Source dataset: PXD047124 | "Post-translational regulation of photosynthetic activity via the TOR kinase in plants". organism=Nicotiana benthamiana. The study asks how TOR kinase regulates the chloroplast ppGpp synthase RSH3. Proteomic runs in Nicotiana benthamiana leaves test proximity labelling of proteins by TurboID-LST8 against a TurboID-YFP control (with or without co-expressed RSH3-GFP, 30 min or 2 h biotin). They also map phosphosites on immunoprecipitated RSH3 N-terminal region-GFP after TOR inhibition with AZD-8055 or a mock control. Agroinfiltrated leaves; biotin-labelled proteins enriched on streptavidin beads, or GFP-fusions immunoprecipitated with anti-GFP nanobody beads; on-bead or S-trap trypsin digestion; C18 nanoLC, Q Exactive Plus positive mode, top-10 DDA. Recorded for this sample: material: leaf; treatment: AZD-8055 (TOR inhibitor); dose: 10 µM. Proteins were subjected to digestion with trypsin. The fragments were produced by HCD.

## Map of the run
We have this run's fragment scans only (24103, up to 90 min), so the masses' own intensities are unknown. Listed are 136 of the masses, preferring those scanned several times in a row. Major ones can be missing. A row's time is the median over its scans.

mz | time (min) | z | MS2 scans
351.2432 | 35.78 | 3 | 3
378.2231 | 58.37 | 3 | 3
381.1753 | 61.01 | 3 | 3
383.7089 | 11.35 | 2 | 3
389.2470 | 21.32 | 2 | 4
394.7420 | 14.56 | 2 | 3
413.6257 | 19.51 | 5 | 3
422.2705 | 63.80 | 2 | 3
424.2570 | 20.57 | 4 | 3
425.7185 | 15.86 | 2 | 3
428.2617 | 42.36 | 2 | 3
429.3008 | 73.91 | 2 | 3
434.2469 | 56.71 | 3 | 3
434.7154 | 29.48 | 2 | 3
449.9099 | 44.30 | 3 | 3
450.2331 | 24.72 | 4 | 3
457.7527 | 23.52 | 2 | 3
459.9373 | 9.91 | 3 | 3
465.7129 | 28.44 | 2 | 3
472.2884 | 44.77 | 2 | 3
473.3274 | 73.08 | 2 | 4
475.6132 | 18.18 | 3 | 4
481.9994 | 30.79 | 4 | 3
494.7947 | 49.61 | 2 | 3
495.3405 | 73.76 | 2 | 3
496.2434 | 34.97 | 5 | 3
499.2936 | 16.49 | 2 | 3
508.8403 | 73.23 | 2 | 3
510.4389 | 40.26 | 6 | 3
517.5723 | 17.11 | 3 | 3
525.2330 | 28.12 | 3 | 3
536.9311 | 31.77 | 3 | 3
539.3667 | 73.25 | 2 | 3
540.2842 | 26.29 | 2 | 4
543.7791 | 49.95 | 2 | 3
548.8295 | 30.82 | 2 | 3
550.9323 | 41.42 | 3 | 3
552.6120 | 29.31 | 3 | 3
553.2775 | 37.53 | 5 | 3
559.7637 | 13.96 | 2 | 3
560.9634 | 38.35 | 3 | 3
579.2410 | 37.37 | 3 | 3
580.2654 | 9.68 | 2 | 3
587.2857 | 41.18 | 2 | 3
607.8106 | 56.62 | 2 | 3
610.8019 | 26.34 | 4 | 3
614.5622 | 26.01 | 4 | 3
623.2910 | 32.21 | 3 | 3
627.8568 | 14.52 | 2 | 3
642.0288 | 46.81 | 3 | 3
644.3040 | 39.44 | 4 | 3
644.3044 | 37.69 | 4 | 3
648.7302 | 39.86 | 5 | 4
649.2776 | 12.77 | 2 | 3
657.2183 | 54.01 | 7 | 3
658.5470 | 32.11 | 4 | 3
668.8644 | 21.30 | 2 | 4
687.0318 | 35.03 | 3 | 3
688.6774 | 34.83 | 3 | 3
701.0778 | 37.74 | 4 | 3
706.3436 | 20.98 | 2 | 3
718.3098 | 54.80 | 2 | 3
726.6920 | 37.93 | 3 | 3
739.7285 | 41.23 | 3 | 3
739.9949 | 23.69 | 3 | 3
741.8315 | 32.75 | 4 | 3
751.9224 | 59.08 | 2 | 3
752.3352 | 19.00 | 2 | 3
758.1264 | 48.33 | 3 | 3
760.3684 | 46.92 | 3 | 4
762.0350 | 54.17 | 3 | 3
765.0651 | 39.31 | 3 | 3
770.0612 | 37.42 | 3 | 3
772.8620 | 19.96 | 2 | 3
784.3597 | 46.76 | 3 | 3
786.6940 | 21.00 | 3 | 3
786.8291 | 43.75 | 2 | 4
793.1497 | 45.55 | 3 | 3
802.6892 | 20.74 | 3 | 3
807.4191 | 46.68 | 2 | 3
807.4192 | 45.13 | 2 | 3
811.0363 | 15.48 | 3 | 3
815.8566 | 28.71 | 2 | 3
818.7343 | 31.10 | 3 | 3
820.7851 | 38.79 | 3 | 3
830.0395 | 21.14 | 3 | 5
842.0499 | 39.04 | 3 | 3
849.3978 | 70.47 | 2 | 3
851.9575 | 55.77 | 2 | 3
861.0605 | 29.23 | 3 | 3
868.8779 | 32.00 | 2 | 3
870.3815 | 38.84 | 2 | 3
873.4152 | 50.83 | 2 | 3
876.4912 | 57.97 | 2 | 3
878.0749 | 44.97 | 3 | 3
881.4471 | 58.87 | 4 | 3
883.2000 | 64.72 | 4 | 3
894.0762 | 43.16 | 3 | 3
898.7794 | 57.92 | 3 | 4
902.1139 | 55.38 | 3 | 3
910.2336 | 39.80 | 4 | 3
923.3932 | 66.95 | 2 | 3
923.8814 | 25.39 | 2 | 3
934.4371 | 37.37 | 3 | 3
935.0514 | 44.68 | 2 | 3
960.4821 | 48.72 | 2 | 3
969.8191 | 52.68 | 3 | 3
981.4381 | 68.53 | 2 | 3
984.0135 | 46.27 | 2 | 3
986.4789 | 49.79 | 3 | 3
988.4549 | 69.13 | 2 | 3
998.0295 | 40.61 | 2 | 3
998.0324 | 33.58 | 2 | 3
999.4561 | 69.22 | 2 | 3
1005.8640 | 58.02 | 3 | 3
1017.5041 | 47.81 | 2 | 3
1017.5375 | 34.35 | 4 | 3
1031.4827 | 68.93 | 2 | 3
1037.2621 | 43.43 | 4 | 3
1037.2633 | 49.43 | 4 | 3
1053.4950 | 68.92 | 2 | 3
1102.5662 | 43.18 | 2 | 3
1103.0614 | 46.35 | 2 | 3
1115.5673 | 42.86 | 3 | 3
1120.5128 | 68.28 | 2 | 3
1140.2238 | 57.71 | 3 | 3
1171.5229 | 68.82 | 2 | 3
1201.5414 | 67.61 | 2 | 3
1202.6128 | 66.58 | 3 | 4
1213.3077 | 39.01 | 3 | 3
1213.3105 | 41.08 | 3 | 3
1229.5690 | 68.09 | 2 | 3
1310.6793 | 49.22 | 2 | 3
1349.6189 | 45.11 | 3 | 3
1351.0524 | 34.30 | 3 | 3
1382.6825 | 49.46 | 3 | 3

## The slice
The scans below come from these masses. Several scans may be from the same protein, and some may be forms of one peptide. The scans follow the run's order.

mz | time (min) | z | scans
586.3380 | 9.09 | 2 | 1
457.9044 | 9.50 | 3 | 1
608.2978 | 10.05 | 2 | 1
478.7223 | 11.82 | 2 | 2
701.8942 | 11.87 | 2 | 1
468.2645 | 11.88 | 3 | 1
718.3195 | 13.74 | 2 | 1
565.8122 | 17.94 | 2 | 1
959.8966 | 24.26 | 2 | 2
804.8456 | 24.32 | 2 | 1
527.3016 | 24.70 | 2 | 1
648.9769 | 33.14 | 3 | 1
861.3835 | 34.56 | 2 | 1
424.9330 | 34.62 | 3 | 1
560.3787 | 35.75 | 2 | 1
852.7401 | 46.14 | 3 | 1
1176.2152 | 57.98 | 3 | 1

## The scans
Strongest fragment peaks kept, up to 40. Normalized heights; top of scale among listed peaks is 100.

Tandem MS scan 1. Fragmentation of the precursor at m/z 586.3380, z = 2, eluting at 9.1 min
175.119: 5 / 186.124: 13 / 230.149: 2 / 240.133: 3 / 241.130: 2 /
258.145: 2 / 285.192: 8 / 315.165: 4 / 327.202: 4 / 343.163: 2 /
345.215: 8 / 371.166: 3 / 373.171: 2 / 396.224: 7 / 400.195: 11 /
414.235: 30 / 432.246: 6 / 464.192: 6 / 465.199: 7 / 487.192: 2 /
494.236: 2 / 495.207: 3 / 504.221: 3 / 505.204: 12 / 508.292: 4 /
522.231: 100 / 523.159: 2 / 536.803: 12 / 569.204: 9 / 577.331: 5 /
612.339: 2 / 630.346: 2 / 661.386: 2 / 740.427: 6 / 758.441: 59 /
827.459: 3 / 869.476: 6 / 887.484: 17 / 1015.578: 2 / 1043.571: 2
Interpretation: VGKEPTKSPTK - very high, 99%
Assigned peaks:
ion	m/z
internal-GK	186.124
y2-H2O+	230.149
internal-KE-H2O	240.133
internal-KE	258.145
b3+	285.192
internal-GKE	315.165
y3-H2O+	327.202
y3+	345.215
b4-H2O+	396.224
b4+	414.235
y4+	432.246
y9++	508.292
y10++	536.803
precursor-H2O++	577.331
b6+	612.339
y6+	661.386
b7+	740.427
y7+	758.441
b8+	827.459
y8-H2O+	869.476
y8+	887.484
y9+	1015.578

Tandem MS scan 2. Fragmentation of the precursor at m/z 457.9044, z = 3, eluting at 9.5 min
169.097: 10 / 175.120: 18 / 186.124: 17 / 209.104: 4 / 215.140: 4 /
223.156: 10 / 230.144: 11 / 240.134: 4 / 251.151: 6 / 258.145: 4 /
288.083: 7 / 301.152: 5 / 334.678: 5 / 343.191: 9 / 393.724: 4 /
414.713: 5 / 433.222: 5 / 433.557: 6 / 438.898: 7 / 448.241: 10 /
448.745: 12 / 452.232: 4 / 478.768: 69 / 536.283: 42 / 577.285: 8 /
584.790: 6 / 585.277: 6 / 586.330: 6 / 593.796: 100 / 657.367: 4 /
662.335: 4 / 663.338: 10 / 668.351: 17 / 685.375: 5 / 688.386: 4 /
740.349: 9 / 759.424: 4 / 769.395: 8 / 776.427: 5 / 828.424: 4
Interpretation: GKDDGLTPEQRR - very high, 99%
Assigned peaks:
ion	m/z
b2-NH3+	169.097
y1+	175.120
b2+	186.124
internal-LT	215.140
y3++	230.144
internal-DDG	288.083
b3+	301.152
y5-NH3++	334.678
y5++	343.191
y11+++	438.898
precursor-NH3+++	452.232
y8++	478.768
y9++	536.283
y10-H2O++	584.790
y10-NH3++	585.277
y10++	593.796
y5-NH3+	668.351
y5+	685.375
y6-NH3+	769.395

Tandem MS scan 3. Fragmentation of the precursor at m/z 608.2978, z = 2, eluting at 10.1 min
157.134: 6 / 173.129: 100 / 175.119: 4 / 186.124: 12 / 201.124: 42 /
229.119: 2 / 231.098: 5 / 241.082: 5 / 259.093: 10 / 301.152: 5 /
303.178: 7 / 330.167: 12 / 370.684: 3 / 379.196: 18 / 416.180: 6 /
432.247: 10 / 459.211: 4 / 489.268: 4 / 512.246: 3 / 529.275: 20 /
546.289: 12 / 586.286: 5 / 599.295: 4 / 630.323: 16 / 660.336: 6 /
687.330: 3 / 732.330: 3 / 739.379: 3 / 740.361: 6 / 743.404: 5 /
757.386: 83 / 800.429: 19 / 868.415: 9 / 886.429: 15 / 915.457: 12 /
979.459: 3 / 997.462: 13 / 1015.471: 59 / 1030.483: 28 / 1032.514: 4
Against scan 2, the neutral mass is about 156.11 Da lighter. The peaks in common include that scan's b2+, b3+ and y1+. Moved by the same mass: that scan's y5+ to 529.275 (y4+ here).
Interpretation: GKDDGLTPEQR - high, 90%
Assigned peaks:
ion	m/z
y1+	175.119
b2+	186.124
b3+	301.152
y2+	303.178
b4+	416.180
y4-NH3+	512.246
y4+	529.275
b6+	586.286
precursor-H2O++	599.295
y5+	630.323
b7+	687.330
y6+	743.404
y7+	800.429
y8+	915.457
y9+	1030.483
Further peaks fit a co-eluting peptide: TVEEPNGGPSTK, 2+, precursor 608.30. Ions: b2+ 201.124, b3+ 330.167, y4+ 432.247, b4+ 459.211, y5+ 489.268, y6+ 546.289, y7+ 660.336, y8+ 757.386, y9+ 886.429, y10+ 1015.471

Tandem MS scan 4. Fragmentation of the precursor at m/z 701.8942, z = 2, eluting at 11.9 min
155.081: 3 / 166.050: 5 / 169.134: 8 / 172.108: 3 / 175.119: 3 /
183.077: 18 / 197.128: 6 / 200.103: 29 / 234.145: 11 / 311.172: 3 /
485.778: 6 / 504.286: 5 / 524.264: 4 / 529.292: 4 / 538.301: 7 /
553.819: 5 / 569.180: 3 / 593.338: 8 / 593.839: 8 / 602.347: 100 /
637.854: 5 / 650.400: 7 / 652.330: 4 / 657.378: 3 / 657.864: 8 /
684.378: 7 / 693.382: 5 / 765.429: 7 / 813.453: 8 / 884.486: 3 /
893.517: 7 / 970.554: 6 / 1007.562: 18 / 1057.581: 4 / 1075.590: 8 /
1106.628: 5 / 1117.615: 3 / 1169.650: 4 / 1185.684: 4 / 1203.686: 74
Interpretation: AQPVNKDRFISK - very high, 99%
Assigned peaks:
ion	m/z
internal-PV-CO	169.134
a2+	172.108
b2-NH3+	183.077
internal-PV	197.128
b2+	200.103
y2+	234.145
b6-NH3++	311.172
y8++	504.286
y9++	553.819
y10-H2O++	593.338
y10-NH3++	593.839
y10++	602.347
y5+	650.400
y11-H2O++	657.378
y11-NH3++	657.864
precursor-NH3++	693.382
y6+	765.429
y7+	893.517
y8+	1007.562
y9+	1106.628
b10+	1169.650
y10-H2O+	1185.684
y10+	1203.686

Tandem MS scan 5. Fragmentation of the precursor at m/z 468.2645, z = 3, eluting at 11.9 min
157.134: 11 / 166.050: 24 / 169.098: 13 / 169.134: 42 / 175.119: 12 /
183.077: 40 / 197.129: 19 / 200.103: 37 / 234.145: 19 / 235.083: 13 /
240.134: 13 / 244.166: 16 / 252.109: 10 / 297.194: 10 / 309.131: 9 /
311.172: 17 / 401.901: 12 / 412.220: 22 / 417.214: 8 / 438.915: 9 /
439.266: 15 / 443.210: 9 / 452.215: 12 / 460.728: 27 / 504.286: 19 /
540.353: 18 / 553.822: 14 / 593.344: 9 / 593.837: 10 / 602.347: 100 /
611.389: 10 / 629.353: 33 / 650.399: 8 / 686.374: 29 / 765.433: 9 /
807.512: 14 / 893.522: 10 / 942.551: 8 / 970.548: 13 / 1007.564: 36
Same neutral mass as scan 4, in a different charge state and at about the same time. Shared peaks include scan 4's y2+, y5+, y6+, y7+, y8+, y8++, y9++ and y10++.
Interpretation: AQPVNKDRFISK - very high, 99%
Assigned peaks:
ion	m/z
internal-PV-CO	169.134
b2-NH3+	183.077
internal-PV	197.129
b2+	200.103
y2+	234.145
b6-NH3++	311.172
y10+++	401.901
internal-PVNK	439.266
y8++	504.286
y9++	553.822
y10-H2O++	593.344
y10-NH3++	593.837
y10++	602.347
y5+	650.399
y6+	765.433
y7+	893.522
y8+	1007.564

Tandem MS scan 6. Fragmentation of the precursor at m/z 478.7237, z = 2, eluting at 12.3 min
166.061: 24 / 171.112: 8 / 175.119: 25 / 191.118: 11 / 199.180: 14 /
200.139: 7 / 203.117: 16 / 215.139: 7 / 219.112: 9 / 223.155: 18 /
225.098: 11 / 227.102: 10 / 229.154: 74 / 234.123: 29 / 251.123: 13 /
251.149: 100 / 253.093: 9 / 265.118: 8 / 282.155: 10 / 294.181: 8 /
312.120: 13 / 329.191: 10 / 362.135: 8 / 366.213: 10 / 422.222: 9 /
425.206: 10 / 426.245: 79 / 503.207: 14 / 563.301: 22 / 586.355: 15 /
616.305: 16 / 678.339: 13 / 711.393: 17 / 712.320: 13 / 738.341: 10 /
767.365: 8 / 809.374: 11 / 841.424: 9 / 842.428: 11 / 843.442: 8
Interpretation: FMDHPPGR - very high, 99%
Assigned peaks:
ion	m/z
y1+	175.119
a2+	251.123
y5++	282.155
y3+	329.191
y4+	426.245
y5+	563.301
y6+	678.339
y7+	809.374

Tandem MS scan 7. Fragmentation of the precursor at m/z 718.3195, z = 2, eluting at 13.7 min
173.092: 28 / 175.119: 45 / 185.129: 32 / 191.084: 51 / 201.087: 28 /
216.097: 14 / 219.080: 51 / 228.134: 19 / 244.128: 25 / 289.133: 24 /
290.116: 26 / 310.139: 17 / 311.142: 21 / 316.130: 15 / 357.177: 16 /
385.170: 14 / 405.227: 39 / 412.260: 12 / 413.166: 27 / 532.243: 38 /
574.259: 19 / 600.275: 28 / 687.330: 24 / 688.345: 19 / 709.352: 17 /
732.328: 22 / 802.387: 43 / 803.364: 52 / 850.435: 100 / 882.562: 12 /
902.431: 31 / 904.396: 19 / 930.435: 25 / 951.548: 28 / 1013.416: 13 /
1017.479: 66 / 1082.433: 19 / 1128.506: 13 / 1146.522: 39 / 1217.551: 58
Interpretation: SMAESQNRPPSTM - very high, 99%
Assigned peaks:
ion	m/z
a2+	191.084
b2+	219.080
b3+	290.116
y5+	532.243
y11-H2O++	600.275
y6+	688.345
y7+	802.387
b8+	904.396
y9+	1017.479
y10-H2O+	1128.506
y10+	1146.522
y11+	1217.551

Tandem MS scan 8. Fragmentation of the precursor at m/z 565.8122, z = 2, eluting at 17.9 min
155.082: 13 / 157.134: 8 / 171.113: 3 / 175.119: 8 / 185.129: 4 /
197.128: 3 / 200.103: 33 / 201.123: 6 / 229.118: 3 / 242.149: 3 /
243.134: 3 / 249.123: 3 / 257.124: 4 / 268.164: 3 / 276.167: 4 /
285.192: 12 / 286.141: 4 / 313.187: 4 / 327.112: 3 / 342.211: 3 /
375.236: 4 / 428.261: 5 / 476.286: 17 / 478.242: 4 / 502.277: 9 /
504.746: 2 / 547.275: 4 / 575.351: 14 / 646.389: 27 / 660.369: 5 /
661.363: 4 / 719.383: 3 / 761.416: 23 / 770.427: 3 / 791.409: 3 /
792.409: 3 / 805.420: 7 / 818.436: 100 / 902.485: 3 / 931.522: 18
Interpretation: AGALGDAVTVTR - very high, 99%
Assigned peaks:
ion	m/z
internal-AL-CO	157.134
internal-LG	171.113
y1+	175.119
internal-AL	185.129
b3+	200.103
internal-VT	201.123
internal-GAL	242.149
y2+	276.167
a4+	285.192
internal-LGD	286.141
b4+	313.187
y3+	375.236
y4+	476.286
y5+	575.351
y6+	646.389
y7+	761.416
y8+	818.436
y9+	931.522

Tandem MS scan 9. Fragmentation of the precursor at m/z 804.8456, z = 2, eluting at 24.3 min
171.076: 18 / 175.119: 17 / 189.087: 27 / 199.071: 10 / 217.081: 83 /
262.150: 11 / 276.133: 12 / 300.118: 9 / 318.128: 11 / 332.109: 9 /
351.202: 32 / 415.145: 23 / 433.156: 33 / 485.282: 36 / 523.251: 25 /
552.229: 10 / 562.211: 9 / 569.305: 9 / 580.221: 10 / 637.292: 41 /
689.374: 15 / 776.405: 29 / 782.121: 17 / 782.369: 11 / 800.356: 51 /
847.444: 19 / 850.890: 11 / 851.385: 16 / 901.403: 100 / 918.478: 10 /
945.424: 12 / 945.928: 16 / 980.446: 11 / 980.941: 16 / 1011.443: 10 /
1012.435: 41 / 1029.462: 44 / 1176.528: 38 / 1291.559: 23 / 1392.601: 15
Interpretation: TDTDFQTYNGDGFK - very high, 99%
Assigned peaks:
ion	m/z
a2+	189.087
b2-H2O+	199.071
b2+	217.081
internal-FQ	276.133
b3-H2O+	300.118
b3+	318.128
internal-DTD	332.109
y3+	351.202
b4-H2O+	415.145
b4+	433.156
y5+	523.251
a5+	552.229
b5-H2O+	562.211
b5+	580.221
y6+	637.292
y7+	800.356
y8+	901.403
y9-H2O+	1011.443
y9-NH3+	1012.435
y9+	1029.462
y10+	1176.528
y11+	1291.559
y12+	1392.601

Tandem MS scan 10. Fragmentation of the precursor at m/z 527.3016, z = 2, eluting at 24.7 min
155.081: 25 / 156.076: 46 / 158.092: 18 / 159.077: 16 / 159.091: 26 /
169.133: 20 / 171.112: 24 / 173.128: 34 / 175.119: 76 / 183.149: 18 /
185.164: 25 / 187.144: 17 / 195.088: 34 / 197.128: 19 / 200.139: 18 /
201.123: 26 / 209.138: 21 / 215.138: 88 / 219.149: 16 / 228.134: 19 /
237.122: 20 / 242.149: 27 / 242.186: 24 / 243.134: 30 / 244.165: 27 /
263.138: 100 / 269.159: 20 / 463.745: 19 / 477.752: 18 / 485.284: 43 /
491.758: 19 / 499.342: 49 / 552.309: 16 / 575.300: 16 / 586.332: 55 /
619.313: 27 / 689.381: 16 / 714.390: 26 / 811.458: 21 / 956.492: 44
Interpretation: unknown

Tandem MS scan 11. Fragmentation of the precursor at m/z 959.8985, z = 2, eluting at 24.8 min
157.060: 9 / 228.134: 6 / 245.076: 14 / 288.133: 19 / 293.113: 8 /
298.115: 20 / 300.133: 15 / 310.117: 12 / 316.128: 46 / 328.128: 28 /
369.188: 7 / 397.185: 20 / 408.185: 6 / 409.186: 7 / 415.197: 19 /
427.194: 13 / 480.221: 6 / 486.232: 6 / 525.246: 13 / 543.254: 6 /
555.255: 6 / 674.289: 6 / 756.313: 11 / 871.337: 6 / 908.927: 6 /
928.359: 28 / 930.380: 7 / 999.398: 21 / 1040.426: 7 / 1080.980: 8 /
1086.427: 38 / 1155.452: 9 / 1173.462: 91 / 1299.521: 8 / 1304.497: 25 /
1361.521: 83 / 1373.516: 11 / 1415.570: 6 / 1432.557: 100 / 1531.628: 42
Interpretation: unidentified

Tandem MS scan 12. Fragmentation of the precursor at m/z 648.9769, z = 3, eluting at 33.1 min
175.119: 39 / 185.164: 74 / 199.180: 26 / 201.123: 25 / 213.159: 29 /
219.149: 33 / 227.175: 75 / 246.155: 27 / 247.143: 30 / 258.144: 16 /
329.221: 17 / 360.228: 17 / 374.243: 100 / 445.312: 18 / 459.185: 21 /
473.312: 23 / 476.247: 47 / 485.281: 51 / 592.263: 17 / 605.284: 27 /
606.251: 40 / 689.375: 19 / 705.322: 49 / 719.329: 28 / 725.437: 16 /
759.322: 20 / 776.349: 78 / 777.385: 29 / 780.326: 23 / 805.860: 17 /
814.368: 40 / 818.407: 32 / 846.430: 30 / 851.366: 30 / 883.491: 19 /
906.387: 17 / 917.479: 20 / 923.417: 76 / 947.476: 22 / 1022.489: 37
Interpretation: VLPYMD(cam)FVFGNETEAR - very low, 35% / VLPYM(cam)DFVFGNETEAR - very low, 25% / (cam)-VLPYMDFVFGNETEAR - very low, 15%
Assigned peaks for the first candidate:
ion	m/z
y1+	175.119
a2+	185.164
b2+	213.159
y2+	246.155
y4+	476.247
y5+	605.284
y6+	719.329
y7-NH3+	759.322
b6+	776.349
y8-NH3+	906.387
b7+	923.417
b8+	1022.489

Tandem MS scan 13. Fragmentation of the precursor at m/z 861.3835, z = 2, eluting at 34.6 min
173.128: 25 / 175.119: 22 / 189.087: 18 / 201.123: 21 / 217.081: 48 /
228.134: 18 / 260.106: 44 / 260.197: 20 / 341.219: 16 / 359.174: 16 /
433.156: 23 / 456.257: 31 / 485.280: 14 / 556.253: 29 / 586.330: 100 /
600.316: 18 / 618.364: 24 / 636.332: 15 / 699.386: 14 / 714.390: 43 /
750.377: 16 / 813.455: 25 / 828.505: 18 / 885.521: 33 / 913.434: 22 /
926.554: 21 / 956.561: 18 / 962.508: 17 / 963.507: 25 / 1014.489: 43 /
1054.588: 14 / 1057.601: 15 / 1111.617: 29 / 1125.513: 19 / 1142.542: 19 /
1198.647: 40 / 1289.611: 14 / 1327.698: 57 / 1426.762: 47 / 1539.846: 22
Relative to scan 9, the neutral mass is about 113.08 Da heavier. The peaks in common include that scan's b2+ and b4+. Shifted by that mass: that scan's y5+ to 636.332 (y6+ here), y6+ to 750.377 (y7+ here), y7+ to 913.434 (y8+ here), y8+ to 1014.489 (y9+ here), y9+ to 1142.542 (y10+ here).
Interpretation: TDTDFQTYNGDGFKL - very high, 99%
Assigned peaks:
ion	m/z
a2+	189.087
b2+	217.081
y2+	260.197
b4+	433.156
y6+	636.332
y7+	750.377
y8+	913.434
y9+	1014.489
y10-NH3+	1125.513
y10+	1142.542
y11+	1289.611

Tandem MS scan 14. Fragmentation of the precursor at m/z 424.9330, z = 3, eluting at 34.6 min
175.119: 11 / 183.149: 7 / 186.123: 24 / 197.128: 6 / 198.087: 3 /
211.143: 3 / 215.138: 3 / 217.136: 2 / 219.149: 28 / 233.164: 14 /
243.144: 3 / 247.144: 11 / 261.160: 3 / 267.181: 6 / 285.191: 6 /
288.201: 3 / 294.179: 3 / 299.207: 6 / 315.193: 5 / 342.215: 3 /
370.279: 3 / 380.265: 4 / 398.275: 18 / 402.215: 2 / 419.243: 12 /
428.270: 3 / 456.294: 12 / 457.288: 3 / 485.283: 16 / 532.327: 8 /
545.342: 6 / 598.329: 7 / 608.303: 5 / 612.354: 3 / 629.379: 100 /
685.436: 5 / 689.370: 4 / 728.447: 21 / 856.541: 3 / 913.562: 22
Interpretation: VFIGKVPIMLR - very high, 99%
Assigned peaks:
ion	m/z
y1+	175.119
internal-PI-CO	183.149
internal-GK	186.123
internal-VP	197.128
internal-PI	211.143
a2+	219.149
internal-FI-CO	233.164
b2+	247.144
internal-FI	261.160
internal-GKV	285.191
y2+	288.201
internal-IGK	299.207
y5++	315.193
b3-H2O+	342.215
internal-IGKV	398.275
y3-NH3+	402.215
y3+	419.243
y8++	457.288
y4+	532.327
b5+	545.342
y5-NH3+	612.354
y5+	629.379
y6+	728.447
y7+	856.541
y8+	913.562

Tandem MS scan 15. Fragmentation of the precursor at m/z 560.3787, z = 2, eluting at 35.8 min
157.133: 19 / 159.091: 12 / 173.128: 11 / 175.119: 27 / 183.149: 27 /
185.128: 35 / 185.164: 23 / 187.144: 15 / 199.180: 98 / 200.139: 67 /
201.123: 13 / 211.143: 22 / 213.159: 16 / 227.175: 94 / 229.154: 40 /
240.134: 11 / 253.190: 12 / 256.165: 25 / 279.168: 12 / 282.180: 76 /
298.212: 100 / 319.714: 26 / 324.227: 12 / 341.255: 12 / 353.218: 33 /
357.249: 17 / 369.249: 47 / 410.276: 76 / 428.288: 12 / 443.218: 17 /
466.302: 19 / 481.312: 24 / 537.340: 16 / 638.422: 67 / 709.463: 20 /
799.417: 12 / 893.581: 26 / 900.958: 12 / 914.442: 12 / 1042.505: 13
Interpretation: LLALAPIAKPL - moderate, 65% / LLAIAPIAKPL - very low, 30%
Assigned peaks for the first candidate:
ion	m/z
internal-LA-CO	157.133
internal-LA	185.128
a2+	199.180
internal-AK	200.139
y2-H2O+	211.143
b2+	227.175
y2+	229.154
internal-ALA	256.165
internal-LAP	282.180
b3+	298.212
y6++	319.714
internal-ALAP	353.218
y3+	357.249
internal-LALA	369.249
y4-H2O+	410.276
y4+	428.288
y6+	638.422
y7+	709.463
y9+	893.581

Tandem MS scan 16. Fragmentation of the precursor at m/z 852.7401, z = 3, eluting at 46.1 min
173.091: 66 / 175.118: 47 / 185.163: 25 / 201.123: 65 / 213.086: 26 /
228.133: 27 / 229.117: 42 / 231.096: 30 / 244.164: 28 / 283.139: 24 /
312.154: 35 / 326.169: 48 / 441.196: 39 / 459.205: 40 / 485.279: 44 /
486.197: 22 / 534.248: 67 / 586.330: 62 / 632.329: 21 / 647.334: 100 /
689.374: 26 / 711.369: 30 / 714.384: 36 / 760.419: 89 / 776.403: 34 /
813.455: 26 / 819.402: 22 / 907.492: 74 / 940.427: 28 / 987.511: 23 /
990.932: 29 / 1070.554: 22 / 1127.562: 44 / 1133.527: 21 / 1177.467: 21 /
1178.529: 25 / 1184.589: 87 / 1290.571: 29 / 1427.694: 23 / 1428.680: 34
Interpretation: DLTELGEC(cam)PLDQGGYFIINGSEK isolated at M+1 - very high, 99%
Assigned peaks:
ion	m/z
y3-H2O++	173.091
a2+	201.123
internal-TE-H2O	213.086
internal-IN	228.133
b2+	229.117
internal-TE	231.096
b3-H2O+	312.154
internal-PLD	326.169
b4-H2O+	441.196
b4+	459.205
internal-C(cam)PLD	486.197
y5+	534.248
y6+	647.334
y7+	760.419
y15++	819.402
y8+	907.492
y9+	1070.554
y10+	1127.562
y11+	1184.589
y13+	1427.694

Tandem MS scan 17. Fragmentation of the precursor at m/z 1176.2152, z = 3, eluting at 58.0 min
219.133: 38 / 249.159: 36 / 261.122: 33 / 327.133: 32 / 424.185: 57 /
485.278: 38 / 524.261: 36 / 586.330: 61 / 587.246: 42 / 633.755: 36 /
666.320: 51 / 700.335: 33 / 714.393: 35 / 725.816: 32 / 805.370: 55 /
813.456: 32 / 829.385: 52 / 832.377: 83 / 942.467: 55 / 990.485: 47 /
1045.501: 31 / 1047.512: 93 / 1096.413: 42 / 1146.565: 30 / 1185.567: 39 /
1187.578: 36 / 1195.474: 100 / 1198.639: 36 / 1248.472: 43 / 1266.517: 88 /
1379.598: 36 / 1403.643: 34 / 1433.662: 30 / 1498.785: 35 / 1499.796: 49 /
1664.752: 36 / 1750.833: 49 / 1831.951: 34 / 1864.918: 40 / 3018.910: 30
Interpretation: TDSEGGFESDAVAIANVLETSSAEVGGKPYYYLS - high, 90%
Assigned peaks:
ion	m/z
y2+	219.133
internal-PYY	424.185
y9++	524.261
internal-PYYY	587.246
internal-PYYYL	700.335
y6+	805.370
y8+	990.485
y9+	1047.512
b11+	1096.413
y10+	1146.565
b12+	1195.474
b13+	1266.517
b14+	1379.598
y16+	1750.833

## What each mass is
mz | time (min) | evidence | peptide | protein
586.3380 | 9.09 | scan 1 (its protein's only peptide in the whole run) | VGKEPTKSPTK | Histone H2A (A0A1U7W339) (rests on one peptide)
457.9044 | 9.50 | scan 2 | GKDDGLTPEQRR | Small EDRK-rich factor 2-like (A0A1U7WCV1)
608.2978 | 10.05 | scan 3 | GKDDGLTPEQR | Small EDRK-rich factor 2-like (A0A1U7WCV1)
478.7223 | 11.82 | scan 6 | FMDHPPGR | Zinc finger protein GIS2-like isoform X1 (A0A1U7WY08)
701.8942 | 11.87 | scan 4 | AQPVNKDRFISK | Small nuclear ribonucleoprotein Sm D2 (A0A1S4C4P7)
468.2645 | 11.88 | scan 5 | AQPVNKDRFISK | Small nuclear ribonucleoprotein Sm D2 (A0A1S4C4P7)
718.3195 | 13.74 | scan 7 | SMAESQNRPPSTM | DNA-directed RNA polymerase subunit beta (A0A1U7VTM5)
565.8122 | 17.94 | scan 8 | AGALGDAVTVTR | Large ribosomal subunit protein eL22 (A0A1U7YR78)
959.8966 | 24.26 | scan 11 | not assigned | -
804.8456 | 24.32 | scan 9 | TDTDFQTYNGDGFK | PSBP2 (or a close relative)
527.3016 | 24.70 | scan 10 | not assigned | -
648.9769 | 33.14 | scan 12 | VLPYMD(cam)FVFGNETEAR (only a guess) | Adenosine kinase (A0A1U7X455), if the peptide is right
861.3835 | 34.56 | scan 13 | TDTDFQTYNGDGFKL | PSBP2 (or a close relative)
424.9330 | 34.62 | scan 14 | VFIGKVPIMLR | DNA-directed RNA polymerase subunit beta (A0A1U7VTM5)
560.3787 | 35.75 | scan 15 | LLALAPIAKPL (I or L uncertain) | H/ACA ribonucleoprotein complex subunit 2 (A0A1U7Y3F1)
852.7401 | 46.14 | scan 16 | DLTELGEC(cam)PLDQGGYFIINGSEK isolated at M+1 | DNA-directed RNA polymerase subunit beta (A0A1U7VTM5)
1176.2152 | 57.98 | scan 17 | TDSEGGFESDAVAIANVLETSSAEVGGKPYYYLS | PSBP2

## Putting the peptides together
- Scans 2 and 3: 2 peptides of Small EDRK-rich factor 2-like (LOC104222519, A0A1U7WCV1, Nicotiana sylvestris). These scans cover residues 24-35 of its 66 residues.
- Scans 7, 14 and 16: 3 peptides of DNA-directed RNA polymerase subunit beta (LOC104216839, A0A1U7VTM5, Nicotiana sylvestris). These scans cover residues 152-162, 175-197 and 229-241 of its 1191 residues.
- Scans 9, 13 and 17: 3 peptides of Oxygen-evolving enhancer protein 2-2, chloroplastic (PSBP2, P18212, Nicotiana tabacum). These scans cover residues 93-107 and 176-209 of its 265 residues. 2 of the peptides could also come from a close relative.